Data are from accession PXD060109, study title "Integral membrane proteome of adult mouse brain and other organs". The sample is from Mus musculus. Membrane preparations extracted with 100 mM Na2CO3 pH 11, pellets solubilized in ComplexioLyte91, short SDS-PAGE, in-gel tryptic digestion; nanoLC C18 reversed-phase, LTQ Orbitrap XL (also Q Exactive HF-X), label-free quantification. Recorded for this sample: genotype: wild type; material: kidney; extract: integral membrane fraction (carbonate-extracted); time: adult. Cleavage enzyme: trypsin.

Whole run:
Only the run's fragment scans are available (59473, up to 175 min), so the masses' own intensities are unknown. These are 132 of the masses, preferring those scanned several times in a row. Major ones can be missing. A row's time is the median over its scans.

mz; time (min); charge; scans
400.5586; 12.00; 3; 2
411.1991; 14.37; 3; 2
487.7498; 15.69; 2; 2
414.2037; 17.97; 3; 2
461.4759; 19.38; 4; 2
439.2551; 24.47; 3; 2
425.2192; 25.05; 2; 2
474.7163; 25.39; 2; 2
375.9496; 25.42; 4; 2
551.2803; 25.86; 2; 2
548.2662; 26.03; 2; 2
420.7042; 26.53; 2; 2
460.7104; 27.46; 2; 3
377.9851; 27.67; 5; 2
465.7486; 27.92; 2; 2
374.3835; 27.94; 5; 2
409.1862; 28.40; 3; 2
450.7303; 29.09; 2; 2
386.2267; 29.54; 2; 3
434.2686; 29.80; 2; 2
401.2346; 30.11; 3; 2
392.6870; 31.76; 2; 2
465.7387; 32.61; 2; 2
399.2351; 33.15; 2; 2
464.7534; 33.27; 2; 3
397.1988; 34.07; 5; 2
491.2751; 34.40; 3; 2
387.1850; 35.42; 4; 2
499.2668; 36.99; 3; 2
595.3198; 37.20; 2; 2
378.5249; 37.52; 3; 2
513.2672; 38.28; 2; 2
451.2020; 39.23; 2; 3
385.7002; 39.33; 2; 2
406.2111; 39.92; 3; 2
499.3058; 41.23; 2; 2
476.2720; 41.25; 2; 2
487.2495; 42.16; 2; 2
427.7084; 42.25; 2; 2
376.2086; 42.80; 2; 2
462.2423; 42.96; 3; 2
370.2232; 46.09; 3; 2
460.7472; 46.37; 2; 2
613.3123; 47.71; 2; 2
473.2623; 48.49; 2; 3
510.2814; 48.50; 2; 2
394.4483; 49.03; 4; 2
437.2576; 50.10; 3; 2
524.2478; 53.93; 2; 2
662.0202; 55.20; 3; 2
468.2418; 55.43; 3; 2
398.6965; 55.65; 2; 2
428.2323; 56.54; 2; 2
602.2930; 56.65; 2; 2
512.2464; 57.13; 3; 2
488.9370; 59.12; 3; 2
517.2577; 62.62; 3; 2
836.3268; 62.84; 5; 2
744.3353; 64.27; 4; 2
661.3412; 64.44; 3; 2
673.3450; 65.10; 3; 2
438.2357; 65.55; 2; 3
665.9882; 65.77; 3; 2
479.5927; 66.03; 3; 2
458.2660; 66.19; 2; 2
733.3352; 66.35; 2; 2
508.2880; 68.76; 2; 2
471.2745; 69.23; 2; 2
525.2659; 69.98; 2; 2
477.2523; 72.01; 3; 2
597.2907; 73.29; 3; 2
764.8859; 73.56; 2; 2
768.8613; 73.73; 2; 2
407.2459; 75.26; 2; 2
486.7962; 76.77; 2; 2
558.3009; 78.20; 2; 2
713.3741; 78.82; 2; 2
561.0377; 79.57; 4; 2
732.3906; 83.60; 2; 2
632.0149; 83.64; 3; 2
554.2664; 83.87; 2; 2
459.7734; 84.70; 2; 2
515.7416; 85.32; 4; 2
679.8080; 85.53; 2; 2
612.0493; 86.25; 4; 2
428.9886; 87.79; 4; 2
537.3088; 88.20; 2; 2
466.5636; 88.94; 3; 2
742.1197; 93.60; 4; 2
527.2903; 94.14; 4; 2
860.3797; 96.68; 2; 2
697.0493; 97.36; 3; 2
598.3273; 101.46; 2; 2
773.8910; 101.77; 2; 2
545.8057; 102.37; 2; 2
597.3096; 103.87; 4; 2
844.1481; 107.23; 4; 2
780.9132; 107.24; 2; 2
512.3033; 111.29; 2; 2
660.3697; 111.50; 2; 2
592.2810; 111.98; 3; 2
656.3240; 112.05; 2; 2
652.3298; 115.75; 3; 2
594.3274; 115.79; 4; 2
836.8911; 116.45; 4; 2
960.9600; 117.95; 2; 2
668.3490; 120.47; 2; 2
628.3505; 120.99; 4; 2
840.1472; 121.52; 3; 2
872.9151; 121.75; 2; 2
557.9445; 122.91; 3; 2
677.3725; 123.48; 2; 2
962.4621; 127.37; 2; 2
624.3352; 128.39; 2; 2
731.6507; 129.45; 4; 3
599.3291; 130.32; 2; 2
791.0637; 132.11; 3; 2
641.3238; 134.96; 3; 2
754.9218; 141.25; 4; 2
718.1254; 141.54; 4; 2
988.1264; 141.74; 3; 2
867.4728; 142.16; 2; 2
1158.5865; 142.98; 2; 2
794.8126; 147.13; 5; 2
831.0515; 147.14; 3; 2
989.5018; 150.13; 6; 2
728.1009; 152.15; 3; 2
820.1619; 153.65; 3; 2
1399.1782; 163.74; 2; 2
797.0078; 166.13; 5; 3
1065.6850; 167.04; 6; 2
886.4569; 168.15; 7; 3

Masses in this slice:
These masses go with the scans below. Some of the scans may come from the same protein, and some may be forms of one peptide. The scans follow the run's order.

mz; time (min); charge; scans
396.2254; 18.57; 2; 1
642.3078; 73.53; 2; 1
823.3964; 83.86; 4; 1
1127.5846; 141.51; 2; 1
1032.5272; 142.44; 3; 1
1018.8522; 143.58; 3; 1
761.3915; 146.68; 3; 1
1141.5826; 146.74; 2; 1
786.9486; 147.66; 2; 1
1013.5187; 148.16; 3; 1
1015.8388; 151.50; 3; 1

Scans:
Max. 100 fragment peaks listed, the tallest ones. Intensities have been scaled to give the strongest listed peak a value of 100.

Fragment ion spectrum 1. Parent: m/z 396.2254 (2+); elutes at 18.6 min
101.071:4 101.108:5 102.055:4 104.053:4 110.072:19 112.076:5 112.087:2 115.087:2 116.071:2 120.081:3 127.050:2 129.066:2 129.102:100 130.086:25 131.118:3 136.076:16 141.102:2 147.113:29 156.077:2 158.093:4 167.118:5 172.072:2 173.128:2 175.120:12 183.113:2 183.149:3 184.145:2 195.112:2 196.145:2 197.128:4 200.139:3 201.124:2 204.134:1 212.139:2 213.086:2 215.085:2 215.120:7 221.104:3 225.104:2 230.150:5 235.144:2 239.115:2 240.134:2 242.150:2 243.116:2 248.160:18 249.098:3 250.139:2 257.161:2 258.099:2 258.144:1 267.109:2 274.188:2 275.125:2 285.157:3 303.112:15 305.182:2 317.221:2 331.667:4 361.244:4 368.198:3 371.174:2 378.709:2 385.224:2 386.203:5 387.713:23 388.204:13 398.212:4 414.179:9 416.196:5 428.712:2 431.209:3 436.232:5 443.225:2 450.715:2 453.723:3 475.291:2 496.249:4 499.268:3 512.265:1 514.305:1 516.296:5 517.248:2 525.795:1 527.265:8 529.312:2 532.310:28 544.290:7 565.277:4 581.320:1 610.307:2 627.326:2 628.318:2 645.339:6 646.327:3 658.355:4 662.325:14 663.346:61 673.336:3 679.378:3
Ion assignments: 147.11 -> y1 +K, 248.16 -> y2 +T, 361.24 -> y3 +I, 475.29 -> y4 +N, 532.31 -> y5 +G, 663.35 -> y6 +M, 431.21 -> b4, 544.29 -> b5 +I, 645.34 -> b6 +T, 129.10 -> y1-H2O, 130.09 -> y1-NH3, 230.15 -> y2-H2O, 258.14 -> y5-NH3^2, 646.33 -> y6-NH3, 243.12 -> b2-NH3, 414.18 -> b4-NH3, 527.27 -> b5-NH3, 627.33 -> b6-H2O, 628.32 -> b6-NH3, 101.11 -> a1, 516.30 -> a5, 387.71 -> prec-NH3^2, 172.07 -> internal GN, 285.16 -> internal GNI, 303.11 -> internal MGN, 386.20 -> internal GNIT, 416.20 -> internal MGNI, 104.05 -> imm. M
Rank 1: KMGNITK
Reliability: 0.99
Source protein: NADH-ubiquinone oxidoreductase chain 5 (Mtnd5, P03921)

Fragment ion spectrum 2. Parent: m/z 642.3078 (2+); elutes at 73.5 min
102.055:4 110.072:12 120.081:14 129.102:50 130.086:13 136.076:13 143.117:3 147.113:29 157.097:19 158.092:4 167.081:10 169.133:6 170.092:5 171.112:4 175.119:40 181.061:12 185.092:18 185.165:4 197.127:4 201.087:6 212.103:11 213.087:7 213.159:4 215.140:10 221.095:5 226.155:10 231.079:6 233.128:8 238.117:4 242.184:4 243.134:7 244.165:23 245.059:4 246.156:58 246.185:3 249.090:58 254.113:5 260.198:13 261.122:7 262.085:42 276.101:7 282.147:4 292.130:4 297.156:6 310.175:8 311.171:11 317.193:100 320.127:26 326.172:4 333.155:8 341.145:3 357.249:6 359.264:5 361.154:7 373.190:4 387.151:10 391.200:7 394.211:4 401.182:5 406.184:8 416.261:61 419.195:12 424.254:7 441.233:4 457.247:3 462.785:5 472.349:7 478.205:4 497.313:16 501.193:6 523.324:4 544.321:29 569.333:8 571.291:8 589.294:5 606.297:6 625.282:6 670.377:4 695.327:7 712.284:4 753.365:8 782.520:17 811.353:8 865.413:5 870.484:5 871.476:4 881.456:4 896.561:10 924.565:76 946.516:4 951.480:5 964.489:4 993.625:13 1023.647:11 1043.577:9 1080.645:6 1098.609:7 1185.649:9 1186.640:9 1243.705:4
Ion assignments: no ion series assigned
Rank 1: no confident match

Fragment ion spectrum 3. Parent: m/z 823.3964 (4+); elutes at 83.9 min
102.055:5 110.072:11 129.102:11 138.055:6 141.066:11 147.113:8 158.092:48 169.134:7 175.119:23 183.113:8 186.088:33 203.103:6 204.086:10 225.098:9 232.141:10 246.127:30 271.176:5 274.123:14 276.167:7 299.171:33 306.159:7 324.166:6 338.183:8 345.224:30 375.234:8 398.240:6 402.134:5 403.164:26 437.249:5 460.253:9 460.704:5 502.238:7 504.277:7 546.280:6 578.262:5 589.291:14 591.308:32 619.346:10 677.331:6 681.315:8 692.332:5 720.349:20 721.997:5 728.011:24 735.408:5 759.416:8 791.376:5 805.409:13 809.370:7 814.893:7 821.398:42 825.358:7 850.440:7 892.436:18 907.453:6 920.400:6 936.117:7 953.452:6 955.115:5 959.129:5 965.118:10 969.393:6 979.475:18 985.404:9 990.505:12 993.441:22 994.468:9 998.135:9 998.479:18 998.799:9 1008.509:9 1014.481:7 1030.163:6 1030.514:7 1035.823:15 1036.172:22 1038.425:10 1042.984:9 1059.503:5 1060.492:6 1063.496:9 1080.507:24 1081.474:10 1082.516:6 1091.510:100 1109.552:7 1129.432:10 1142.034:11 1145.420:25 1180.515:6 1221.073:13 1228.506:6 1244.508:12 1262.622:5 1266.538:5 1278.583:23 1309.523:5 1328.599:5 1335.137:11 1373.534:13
Ion assignments: no ion series assigned
Rank 1: unknown

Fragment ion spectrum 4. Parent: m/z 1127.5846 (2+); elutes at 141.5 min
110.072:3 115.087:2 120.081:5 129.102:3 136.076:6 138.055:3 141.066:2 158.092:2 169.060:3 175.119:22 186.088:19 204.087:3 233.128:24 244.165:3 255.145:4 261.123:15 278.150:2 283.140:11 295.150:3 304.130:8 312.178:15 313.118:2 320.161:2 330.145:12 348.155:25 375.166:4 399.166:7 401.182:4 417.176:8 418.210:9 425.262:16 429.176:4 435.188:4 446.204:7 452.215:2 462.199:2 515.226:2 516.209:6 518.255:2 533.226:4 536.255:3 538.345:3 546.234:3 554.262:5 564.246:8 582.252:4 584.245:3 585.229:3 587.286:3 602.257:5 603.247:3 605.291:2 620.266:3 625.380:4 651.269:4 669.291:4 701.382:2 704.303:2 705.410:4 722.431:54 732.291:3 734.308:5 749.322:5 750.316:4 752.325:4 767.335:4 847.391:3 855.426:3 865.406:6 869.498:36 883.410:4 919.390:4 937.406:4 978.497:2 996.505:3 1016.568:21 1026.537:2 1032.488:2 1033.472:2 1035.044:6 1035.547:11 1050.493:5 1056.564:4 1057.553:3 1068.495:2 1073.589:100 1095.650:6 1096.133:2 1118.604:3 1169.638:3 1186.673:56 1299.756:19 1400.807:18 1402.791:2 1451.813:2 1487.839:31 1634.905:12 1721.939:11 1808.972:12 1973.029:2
Ion assignments: 175.12 -> y1 +R, 312.18 -> y2 +H, 425.26 -> y3 +I, 538.35 -> y4 +I, 625.38 -> y5 +S, 722.43 -> y6 +P, 869.50 -> y7 +F, 1016.57 -> y8 +F, 1073.59 -> y9 +G, 1186.67 -> y10 +L, 1299.76 -> y11 +L, 1400.81 -> y12 +T, 1487.84 -> y13 +S, 1634.91 -> y14 +F, 1721.94 -> y15 +S, 1808.97 -> y16 +S, 1035.04 -> y18^2 +PY, 186.09 -> b2 +AN, 283.14 -> b3 +P, 446.20 -> b4 +Y, 620.27 -> b6 +SS, 767.34 -> b7 +F, 1068.50 -> b10 +STL, 295.15 -> y2-NH3, 705.41 -> y6-NH3, 1056.56 -> y9-NH3, 1169.64 -> y10-NH3, 1026.54 -> y18-NH3^2, 169.06 -> b2-NH3, 429.18 -> b4-NH3, 515.23 -> b5-H2O, 516.21 -> b5-NH3, 602.26 -> b6-H2O, 603.25 -> b6-NH3, 749.32 -> b7-H2O, 750.32 -> b7-NH3, 937.41 -> b9-H2O, 1050.49 -> b10-H2O, 158.09 -> a2, 255.15 -> a3, 418.21 -> a4, 233.13 -> internal PY-CO, 261.12 -> internal PY, 330.15 -> internal PYS-H2O, 348.16 -> internal PYS, 375.17 -> internal NPY, 435.19 -> internal PYSS, 462.20 -> internal NPYS, 582.25 -> internal PYSSF, 669.29 -> internal PYSSFS, 110.07 -> imm. H, 120.08 -> imm. F, 136.08 -> imm. Y, 1035.55 -> y18^2+i
Rank 1: ANPYSSFSTLLGFFPSIIHR
Reliability: 0.99
Source protein: NADH-ubiquinone oxidoreductase chain 5 (Mtnd5, P03921)

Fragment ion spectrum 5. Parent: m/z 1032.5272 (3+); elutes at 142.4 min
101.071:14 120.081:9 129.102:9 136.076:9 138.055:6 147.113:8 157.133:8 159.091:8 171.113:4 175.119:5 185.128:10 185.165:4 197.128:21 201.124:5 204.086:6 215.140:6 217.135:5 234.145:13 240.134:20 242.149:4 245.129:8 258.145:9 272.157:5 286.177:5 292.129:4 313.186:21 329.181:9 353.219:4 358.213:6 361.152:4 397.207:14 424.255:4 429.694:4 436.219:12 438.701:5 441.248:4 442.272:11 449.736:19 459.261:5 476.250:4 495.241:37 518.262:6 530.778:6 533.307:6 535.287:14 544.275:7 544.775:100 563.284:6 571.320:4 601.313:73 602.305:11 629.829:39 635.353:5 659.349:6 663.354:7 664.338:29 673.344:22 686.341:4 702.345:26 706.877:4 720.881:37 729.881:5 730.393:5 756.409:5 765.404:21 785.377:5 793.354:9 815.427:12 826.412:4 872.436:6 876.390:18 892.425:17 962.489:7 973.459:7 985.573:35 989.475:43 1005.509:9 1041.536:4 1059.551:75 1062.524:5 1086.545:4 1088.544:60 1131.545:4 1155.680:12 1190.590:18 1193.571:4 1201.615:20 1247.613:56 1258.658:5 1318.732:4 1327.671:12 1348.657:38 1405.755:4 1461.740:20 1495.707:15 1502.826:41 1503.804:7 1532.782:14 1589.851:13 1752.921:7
Ion assignments: 147.11 -> y1 +K, 234.15 -> y2 +S, 397.21 -> y3 +Y, 544.28 -> y4 +F, 702.35 -> y6 +TG, 815.43 -> y7 +L, 962.49 -> y8 +F, 1059.55 -> y9 +P, 1190.59 -> y10 +M, 1247.61 -> y11 +G, 1348.66 -> y12 +T, 1461.74 -> y13 +L, 1532.78 -> y14 +A, 171.11 -> b1 +[Carbamidomethyl]-I, 1193.57 -> b10, 129.10 -> y1-H2O, 1041.54 -> y9-H2O, 240.13 -> internal IGS-H2O, 258.15 -> internal IGS, 286.18 -> internal ALT, 329.18 -> internal GSLA, 358.21 -> internal PFL, 361.15 -> internal SC[Carbamidomethyl]L, 459.26 -> internal PFLT, 120.08 -> imm. F, 136.08 -> imm. Y
Rank 1: [Carbamidomethyl]-IMPFTSSC[Carbamidomethyl]LVIGSLALTGMPFLTGFYSK
Reliability: 0.65
Source protein: NADH-ubiquinone oxidoreductase chain 5 (Mtnd5, P03921), if the peptide is right

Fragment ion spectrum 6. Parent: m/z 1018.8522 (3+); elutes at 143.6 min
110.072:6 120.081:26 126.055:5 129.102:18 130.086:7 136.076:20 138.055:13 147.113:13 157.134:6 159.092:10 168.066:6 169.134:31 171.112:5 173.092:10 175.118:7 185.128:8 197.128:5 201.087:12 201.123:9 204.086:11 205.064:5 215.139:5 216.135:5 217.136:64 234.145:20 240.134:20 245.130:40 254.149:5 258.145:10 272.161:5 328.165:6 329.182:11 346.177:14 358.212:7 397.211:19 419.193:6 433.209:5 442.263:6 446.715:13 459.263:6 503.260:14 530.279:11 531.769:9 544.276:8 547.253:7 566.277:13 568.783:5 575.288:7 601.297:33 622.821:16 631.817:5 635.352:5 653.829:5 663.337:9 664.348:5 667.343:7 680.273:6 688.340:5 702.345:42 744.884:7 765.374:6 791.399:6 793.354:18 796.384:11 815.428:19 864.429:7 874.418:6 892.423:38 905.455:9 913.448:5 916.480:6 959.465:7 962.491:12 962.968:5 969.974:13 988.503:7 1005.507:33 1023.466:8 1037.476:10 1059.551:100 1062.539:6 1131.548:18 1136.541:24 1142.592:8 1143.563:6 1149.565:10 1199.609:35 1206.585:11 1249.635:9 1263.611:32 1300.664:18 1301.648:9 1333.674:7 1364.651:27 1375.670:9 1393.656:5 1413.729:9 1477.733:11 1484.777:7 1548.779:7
Ion assignments: 147.11 -> y1 +K, 234.15 -> y2 +S, 397.21 -> y3 +Y, 544.28 -> y4 +F, 601.30 -> y5 +G, 702.35 -> y6 +T, 815.43 -> y7 +L, 962.49 -> y8 +F, 1059.55 -> y9 +P, 530.28 -> y9^2, 1206.59 -> y10 +M[Oxidation], 1263.61 -> y11 +G, 1364.65 -> y12 +T, 1477.73 -> y13 +L, 1548.78 -> y14 +A, 245.13 -> b2 +IM, 1037.48 -> b9, 1136.54 -> b10 +V, 1249.64 -> b11 +I, 129.10 -> y1-H2O, 130.09 -> y1-NH3, 216.14 -> y2-H2O, 1142.59 -> y10-CH4SO, 1199.61 -> y11-CH4SO, 1300.66 -> y12-CH4SO, 1484.78 -> y14-CH4SO, 1375.67 -> b13-H2O, 217.14 -> a2, 157.13 -> internal LA-CO, 171.11 -> internal IG, 185.13 -> internal LA, 197.13 -> internal LT-H2O, 201.12 -> internal SL, 205.06 -> internal GM[Oxidation], 215.14 -> internal LT, 240.13 -> internal IGS-H2O, 254.15 -> internal SLA-H2O, 258.15 -> internal IGS, 272.16 -> internal SLA, 328.17 -> internal PFT-H2O, 329.18 -> internal GSLA, 346.18 -> internal PFT, 358.21 -> internal PFL, 419.19 -> internal LTGM[Oxidation], 433.21 -> internal PFTS, 459.26 -> internal PFLT, 680.27 -> internal PFTSSC[Carbamidomethyl], 120.08 -> imm. F, 136.08 -> imm. Y
Rank 1: IMPFTSSC[Carbamidomethyl]LVIGSLALTGM[Oxidation]PFLTGFYSK
Reliability: 0.99
Source protein: NADH-ubiquinone oxidoreductase chain 5 (Mtnd5, P03921)

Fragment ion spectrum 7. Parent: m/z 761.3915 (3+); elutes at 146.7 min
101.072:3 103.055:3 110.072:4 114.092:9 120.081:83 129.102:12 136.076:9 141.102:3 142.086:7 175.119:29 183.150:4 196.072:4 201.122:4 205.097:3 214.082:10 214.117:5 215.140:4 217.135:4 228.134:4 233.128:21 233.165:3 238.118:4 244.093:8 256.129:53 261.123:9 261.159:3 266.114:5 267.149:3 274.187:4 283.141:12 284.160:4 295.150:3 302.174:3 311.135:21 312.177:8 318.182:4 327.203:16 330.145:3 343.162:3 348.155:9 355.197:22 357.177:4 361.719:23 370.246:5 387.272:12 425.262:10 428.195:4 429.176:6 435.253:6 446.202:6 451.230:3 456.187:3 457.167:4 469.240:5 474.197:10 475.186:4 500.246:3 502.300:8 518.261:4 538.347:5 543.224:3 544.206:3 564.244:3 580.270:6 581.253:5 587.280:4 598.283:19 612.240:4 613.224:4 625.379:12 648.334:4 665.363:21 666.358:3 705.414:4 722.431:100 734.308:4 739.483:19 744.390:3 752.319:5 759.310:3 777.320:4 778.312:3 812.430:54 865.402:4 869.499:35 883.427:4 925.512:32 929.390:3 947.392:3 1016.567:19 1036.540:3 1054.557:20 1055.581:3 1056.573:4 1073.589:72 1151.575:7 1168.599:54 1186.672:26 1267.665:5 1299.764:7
Compared with scan 4, this peptide measures about 28.00 Da heavier. Shared peaks include scan 4's y4, y5, y6, y7, y8, y9, y10 and y11. Shifted by that mass: scan 4's b2 to 214.08, b3 to 311.14, b4 to 474.20.
Ion assignments: 175.12 -> y1 +R, 312.18 -> y2 +H, 425.26 -> y3 +I, 538.35 -> y4 +I, 625.38 -> y5 +S, 722.43 -> y6 +P, 361.72 -> y6^2, 869.50 -> y7 +F, 435.25 -> y7^2, 1016.57 -> y8 +F, 1073.59 -> y9 +G, 1186.67 -> y10 +L, 1299.76 -> y11 +L, 214.08 -> b2 +[Formyl]-AN, 311.14 -> b3 +P, 474.20 -> b4 +Y, 295.15 -> y2-NH3, 1055.58 -> y9-H2O, 196.07 -> b2-H2O, 456.19 -> b4-H2O, 457.17 -> b4-NH3, 543.22 -> b5-H2O, 544.21 -> b5-NH3, 777.32 -> b7-H2O, 283.14 -> a3, 446.20 -> a4, 201.12 -> internal SI, 205.10 -> internal GF, 215.14 -> internal TL, 233.13 -> internal PY-CO, 261.12 -> internal PY, 284.16 -> internal STL-H2O, 302.17 -> internal STL, 318.18 -> internal LGF, 330.15 -> internal PYS-H2O, 348.16 -> internal PYS, 110.07 -> imm. H, 120.08 -> imm. F, 136.08 -> imm. Y
Rank 1: [Formyl]-ANPYSSFSTLLGFFPSIIHR
Reliability: 0.85
Source protein: NADH-ubiquinone oxidoreductase chain 5 (Mtnd5, P03921)

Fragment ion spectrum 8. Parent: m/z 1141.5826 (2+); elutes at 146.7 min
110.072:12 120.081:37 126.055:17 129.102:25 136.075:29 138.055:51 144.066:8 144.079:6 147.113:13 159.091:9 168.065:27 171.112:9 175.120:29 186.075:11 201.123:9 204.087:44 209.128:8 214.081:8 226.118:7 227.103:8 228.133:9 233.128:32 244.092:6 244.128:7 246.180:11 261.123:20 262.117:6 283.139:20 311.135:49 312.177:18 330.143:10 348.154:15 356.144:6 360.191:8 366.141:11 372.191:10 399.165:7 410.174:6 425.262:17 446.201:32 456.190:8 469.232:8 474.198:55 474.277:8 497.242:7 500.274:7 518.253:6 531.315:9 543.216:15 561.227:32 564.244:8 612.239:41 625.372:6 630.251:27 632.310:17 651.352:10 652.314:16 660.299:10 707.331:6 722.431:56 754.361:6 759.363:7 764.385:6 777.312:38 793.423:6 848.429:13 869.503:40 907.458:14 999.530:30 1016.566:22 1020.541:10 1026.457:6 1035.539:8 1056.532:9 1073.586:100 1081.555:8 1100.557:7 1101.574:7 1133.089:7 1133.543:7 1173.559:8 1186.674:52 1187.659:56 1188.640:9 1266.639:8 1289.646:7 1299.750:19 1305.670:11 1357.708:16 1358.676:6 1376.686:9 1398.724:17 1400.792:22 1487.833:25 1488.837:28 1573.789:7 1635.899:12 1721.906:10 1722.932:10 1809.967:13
The same neutral mass as scan 7, at another charge and at about the same time. Recurring here: scan 7's y3, y5, y6, y7, y8, y9, y10 and y11.
Ion assignments: 175.12 -> y1 +R, 312.18 -> y2 +H, 425.26 -> y3 +I, 625.37 -> y5 +SI, 722.43 -> y6 +P, 869.50 -> y7 +F, 1016.57 -> y8 +F, 1073.59 -> y9 +G, 1186.67 -> y10 +L, 1299.75 -> y11 +L, 1400.79 -> y12 +T, 1487.83 -> y13 +S, 1721.91 -> y15 +SF, 214.08 -> b2 +[Formyl]-AN, 311.14 -> b3 +P, 474.20 -> b4 +Y, 561.23 -> b5 +S, 999.53 -> y8-NH3, 456.19 -> b4-H2O, 543.22 -> b5-H2O, 630.25 -> b6-H2O, 777.31 -> b7-H2O, 283.14 -> a3, 446.20 -> a4, 171.11 -> internal LG, 201.12 -> internal SI, 233.13 -> internal PY-CO, 261.12 -> internal PY, 330.14 -> internal PYS-H2O, 348.15 -> internal PYS, 110.07 -> imm. H, 120.08 -> imm. F, 136.08 -> imm. Y, 1488.84 -> y13+i
Rank 1: [Formyl]-ANPYSSFSTLLGFFPSIIHR
Reliability: 0.90
Source protein: NADH-ubiquinone oxidoreductase chain 5 (Mtnd5, P03921)

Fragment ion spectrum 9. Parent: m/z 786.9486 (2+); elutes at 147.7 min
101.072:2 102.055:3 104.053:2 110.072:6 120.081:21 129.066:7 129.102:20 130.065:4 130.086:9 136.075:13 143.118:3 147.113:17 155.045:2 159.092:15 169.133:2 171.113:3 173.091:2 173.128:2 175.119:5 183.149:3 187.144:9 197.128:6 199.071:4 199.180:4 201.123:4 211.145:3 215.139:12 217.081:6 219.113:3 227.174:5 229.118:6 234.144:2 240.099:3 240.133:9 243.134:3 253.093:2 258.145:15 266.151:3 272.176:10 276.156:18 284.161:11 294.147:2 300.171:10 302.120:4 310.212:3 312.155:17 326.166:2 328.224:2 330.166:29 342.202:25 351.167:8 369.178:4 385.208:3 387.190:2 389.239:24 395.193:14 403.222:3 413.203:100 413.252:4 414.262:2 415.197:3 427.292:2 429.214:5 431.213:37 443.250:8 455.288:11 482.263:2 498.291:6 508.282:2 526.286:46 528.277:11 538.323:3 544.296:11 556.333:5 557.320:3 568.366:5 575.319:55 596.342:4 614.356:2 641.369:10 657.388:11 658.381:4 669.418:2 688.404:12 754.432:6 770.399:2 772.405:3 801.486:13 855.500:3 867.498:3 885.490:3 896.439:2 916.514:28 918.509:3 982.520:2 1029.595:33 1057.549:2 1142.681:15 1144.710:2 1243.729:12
Ion assignments: 147.11 -> y1 +K, 276.16 -> y2 +E, 389.24 -> y3 +L, 575.32 -> y4 +W, 688.40 -> y5 +I, 801.49 -> y6 +L, 916.51 -> y7 +D, 1029.60 -> y8 +L, 1142.68 -> y9 +L, 1243.73 -> y10 +T, 217.08 -> b2 +[Formyl]-TS, 330.17 -> b3 +L, 431.21 -> b4 +T, 544.30 -> b5 +L, 657.39 -> b6 +L, 772.41 -> b7 +D, 885.49 -> b8 +L, 129.10 -> y1-H2O, 130.09 -> y1-NH3, 258.15 -> y2-H2O, 199.07 -> b2-H2O, 312.16 -> b3-H2O, 413.20 -> b4-H2O, 526.29 -> b5-H2O, 102.06 -> a1, 403.22 -> a4, 173.13 -> internal SL-CO, 187.14 -> internal LT-CO, 197.13 -> internal LT-H2O, 199.18 -> internal LL-CO, 201.12 -> internal SL, 215.14 -> internal LT, 227.17 -> internal LL, 229.12 -> internal LD, 243.13 -> internal LE, 272.18 -> internal IW-CO, 300.17 -> internal IW, 310.21 -> internal LTL-H2O, 328.22 -> internal LTL, 342.20 -> internal LLD, 413.25 -> internal LIW, 429.21 -> internal WLE, 443.25 -> internal TLLD, 455.29 -> internal LLDL, 528.28 -> internal DLIW, 159.09 -> imm. W
Rank 1: [Formyl]-TSLTLLDLIWLEK
Reliability: 0.90
Source protein: NADH-ubiquinone oxidoreductase chain 5 (Mtnd5, P03921)

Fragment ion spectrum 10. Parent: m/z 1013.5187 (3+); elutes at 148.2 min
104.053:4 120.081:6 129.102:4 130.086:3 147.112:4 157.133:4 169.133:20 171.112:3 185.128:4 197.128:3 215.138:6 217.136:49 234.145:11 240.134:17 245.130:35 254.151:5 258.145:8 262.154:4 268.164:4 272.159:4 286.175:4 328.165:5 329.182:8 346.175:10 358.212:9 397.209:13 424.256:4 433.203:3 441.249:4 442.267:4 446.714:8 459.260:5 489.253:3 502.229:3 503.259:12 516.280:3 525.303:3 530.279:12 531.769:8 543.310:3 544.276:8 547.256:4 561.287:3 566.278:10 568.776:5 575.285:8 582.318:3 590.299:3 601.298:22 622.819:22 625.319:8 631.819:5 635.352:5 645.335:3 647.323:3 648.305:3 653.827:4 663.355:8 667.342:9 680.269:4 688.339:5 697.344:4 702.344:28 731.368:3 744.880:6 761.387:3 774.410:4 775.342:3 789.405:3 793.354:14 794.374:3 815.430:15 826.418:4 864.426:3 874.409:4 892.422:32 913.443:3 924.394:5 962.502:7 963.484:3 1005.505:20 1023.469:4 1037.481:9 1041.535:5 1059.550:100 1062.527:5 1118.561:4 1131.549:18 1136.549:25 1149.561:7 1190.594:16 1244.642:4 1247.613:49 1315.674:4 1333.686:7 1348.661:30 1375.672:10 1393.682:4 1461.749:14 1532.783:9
Relative to scan 6, the neutral mass is about 16.00 Da lighter. Shared peaks include that scan's y3, y4, y5, y6, y7, y8, y9 and y9^2. Moved by the same mass: scan 6's y10 to 1190.59, y11 to 1247.61, y12 to 1348.66, y13 to 1461.75, y14 to 1532.78.
Ion assignments: 147.11 -> y1 +K, 234.15 -> y2 +S, 397.21 -> y3 +Y, 544.28 -> y4 +F, 601.30 -> y5 +G, 702.34 -> y6 +T, 815.43 -> y7 +L, 962.50 -> y8 +F, 1059.55 -> y9 +P, 530.28 -> y9^2, 1190.59 -> y10 +M, 1247.61 -> y11 +G, 1348.66 -> y12 +T, 1461.75 -> y13 +L, 731.37 -> y13^2, 1532.78 -> y14 +A, 245.13 -> b2 +IM, 489.25 -> b4 +PF, 590.30 -> b5 +T, 924.39 -> b8 +SSC[Carbamidomethyl], 1037.48 -> b9 +L, 1136.55 -> b10 +V, 1393.68 -> b13 +IGS, 129.10 -> y1-H2O, 130.09 -> y1-NH3, 1041.54 -> y9-H2O, 1375.67 -> b13-H2O, 217.14 -> a2, 157.13 -> internal LA-CO, 171.11 -> internal IG, 185.13 -> internal LA, 197.13 -> internal LT-H2O, 215.14 -> internal LT, 240.13 -> internal IGS-H2O, 254.15 -> internal SLA-H2O, 258.15 -> internal IGS, 268.16 -> internal ALT-H2O, 272.16 -> internal SLA, 286.18 -> internal ALT, 328.17 -> internal PFT-H2O, 329.18 -> internal GSLA, 346.18 -> internal PFT, 358.21 -> internal PFL, 459.26 -> internal PFLT, 516.28 -> internal PFLTG, 663.36 -> internal PFLTGF, 680.27 -> internal PFTSSC[Carbamidomethyl], 104.05 -> imm. M, 120.08 -> imm. F
Rank 1: IMPFTSSC[Carbamidomethyl]LVIGSLALTGMPFLTGFYSK
Reliability: 0.99
Source protein: NADH-ubiquinone oxidoreductase chain 5 (Mtnd5, P03921)

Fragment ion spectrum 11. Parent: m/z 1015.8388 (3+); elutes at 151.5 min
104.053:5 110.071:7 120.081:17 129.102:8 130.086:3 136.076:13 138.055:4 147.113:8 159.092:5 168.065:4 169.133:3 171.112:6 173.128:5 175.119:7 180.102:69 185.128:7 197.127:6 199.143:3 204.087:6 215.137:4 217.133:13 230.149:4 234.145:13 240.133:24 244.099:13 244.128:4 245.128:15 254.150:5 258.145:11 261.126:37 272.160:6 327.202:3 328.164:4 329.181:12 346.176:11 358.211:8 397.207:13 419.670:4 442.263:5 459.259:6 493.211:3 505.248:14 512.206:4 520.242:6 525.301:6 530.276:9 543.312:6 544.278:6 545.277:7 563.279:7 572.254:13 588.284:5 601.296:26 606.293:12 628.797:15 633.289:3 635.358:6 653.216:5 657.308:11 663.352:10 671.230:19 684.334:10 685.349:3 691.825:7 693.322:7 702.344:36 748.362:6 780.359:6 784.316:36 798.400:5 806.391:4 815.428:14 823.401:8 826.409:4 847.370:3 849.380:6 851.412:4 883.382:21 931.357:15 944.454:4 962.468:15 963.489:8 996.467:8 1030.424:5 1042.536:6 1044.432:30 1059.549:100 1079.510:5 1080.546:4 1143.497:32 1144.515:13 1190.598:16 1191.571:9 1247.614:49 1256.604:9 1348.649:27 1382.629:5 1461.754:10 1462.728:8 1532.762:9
Against scan 6, this peptide measures about 9.04 Da lighter. Recurring here: scan 6's y2, y3, y4, y5, y6, y7, y9 and y9^2.
Ion assignments: 147.11 -> y1 +K, 234.15 -> y2 +S, 397.21 -> y3 +Y, 544.28 -> y4 +F, 601.30 -> y5 +G, 702.34 -> y6 +T, 815.43 -> y7 +L, 1059.55 -> y9 +PF, 530.28 -> y9^2, 1190.60 -> y10 +M, 1247.61 -> y11 +G, 1348.65 -> y12 +T, 1461.75 -> y13 +L, 1532.76 -> y14 +A, 261.13 -> b2 +IM[Oxidation], 505.25 -> b4 +PF, 606.29 -> b5 +T, 693.32 -> b6 +S, 780.36 -> b7 +S, 931.36 -> b8 +C[Trioxidation], 1044.43 -> b9 +L, 1143.50 -> b10 +V, 1256.60 -> b11 +I, 129.10 -> y1-H2O, 130.09 -> y1-NH3, 684.33 -> y6-H2O, 798.40 -> y7-NH3, 1042.54 -> y9-NH3, 197.13 -> b2-CH4SO, 588.28 -> b5-H2O, 1079.51 -> b10-CH4SO, 1382.63 -> b13-H2O, 171.11 -> internal IG, 185.13 -> internal LA, 215.14 -> internal LT, 217.13 -> internal PF-CO, 240.13 -> internal IGS-H2O, 245.13 -> internal PF, 254.15 -> internal SLA-H2O, 258.15 -> internal IGS, 272.16 -> internal SLA, 328.16 -> internal PFT-H2O, 329.18 -> internal GSLA, 346.18 -> internal PFT, 358.21 -> internal PFL, 459.26 -> internal PFLT, 493.21 -> internal M[Oxidation]PFT, 520.24 -> internal PFTSS, 663.35 -> internal PFLTGF, 671.23 -> internal PFTSSC[Trioxidation], 104.05 -> imm. M, 120.08 -> imm. F, 136.08 -> imm. Y
Rank 1: IM[Oxidation]PFTSSC[Trioxidation]LVIGSLALTGMPFLTGFYSK
Reliability: 0.85
Source protein: NADH-ubiquinone oxidoreductase chain 5 (Mtnd5, P03921)

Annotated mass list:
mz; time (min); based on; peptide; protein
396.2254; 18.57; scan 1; KMGNITK; Mtnd5
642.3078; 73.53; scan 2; unknown; -
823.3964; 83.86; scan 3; unknown; -
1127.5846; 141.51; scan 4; ANPYSSFSTLLGFFPSIIHR; Mtnd5
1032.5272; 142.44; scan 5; [Carbamidomethyl]-IMPFTSSC[Carbamidomethyl]LVIGSLALTGMPFLTGFYSK (uncertain); Mtnd5, if the peptide is right
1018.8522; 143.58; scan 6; IMPFTSSC[Carbamidomethyl]LVIGSLALTGM[Oxidation]PFLTGFYSK; Mtnd5
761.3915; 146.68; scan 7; [Formyl]-ANPYSSFSTLLGFFPSIIHR; Mtnd5
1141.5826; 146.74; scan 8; [Formyl]-ANPYSSFSTLLGFFPSIIHR; Mtnd5
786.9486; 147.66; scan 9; [Formyl]-TSLTLLDLIWLEK; Mtnd5
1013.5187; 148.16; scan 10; IMPFTSSC[Carbamidomethyl]LVIGSLALTGMPFLTGFYSK; Mtnd5
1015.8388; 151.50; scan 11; IM[Oxidation]PFTSSC[Trioxidation]LVIGSLALTGMPFLTGFYSK; Mtnd5

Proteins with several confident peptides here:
- Scans 1, 4, 6, 7, 8, 9, 10 and 11: 4 peptides of NADH-ubiquinone oxidoreductase chain 5 (Mtnd5, P03921). These scans cover residues 358-392, 516-535 and 548-560 of its 607 residues. Scan 5 may belong here too.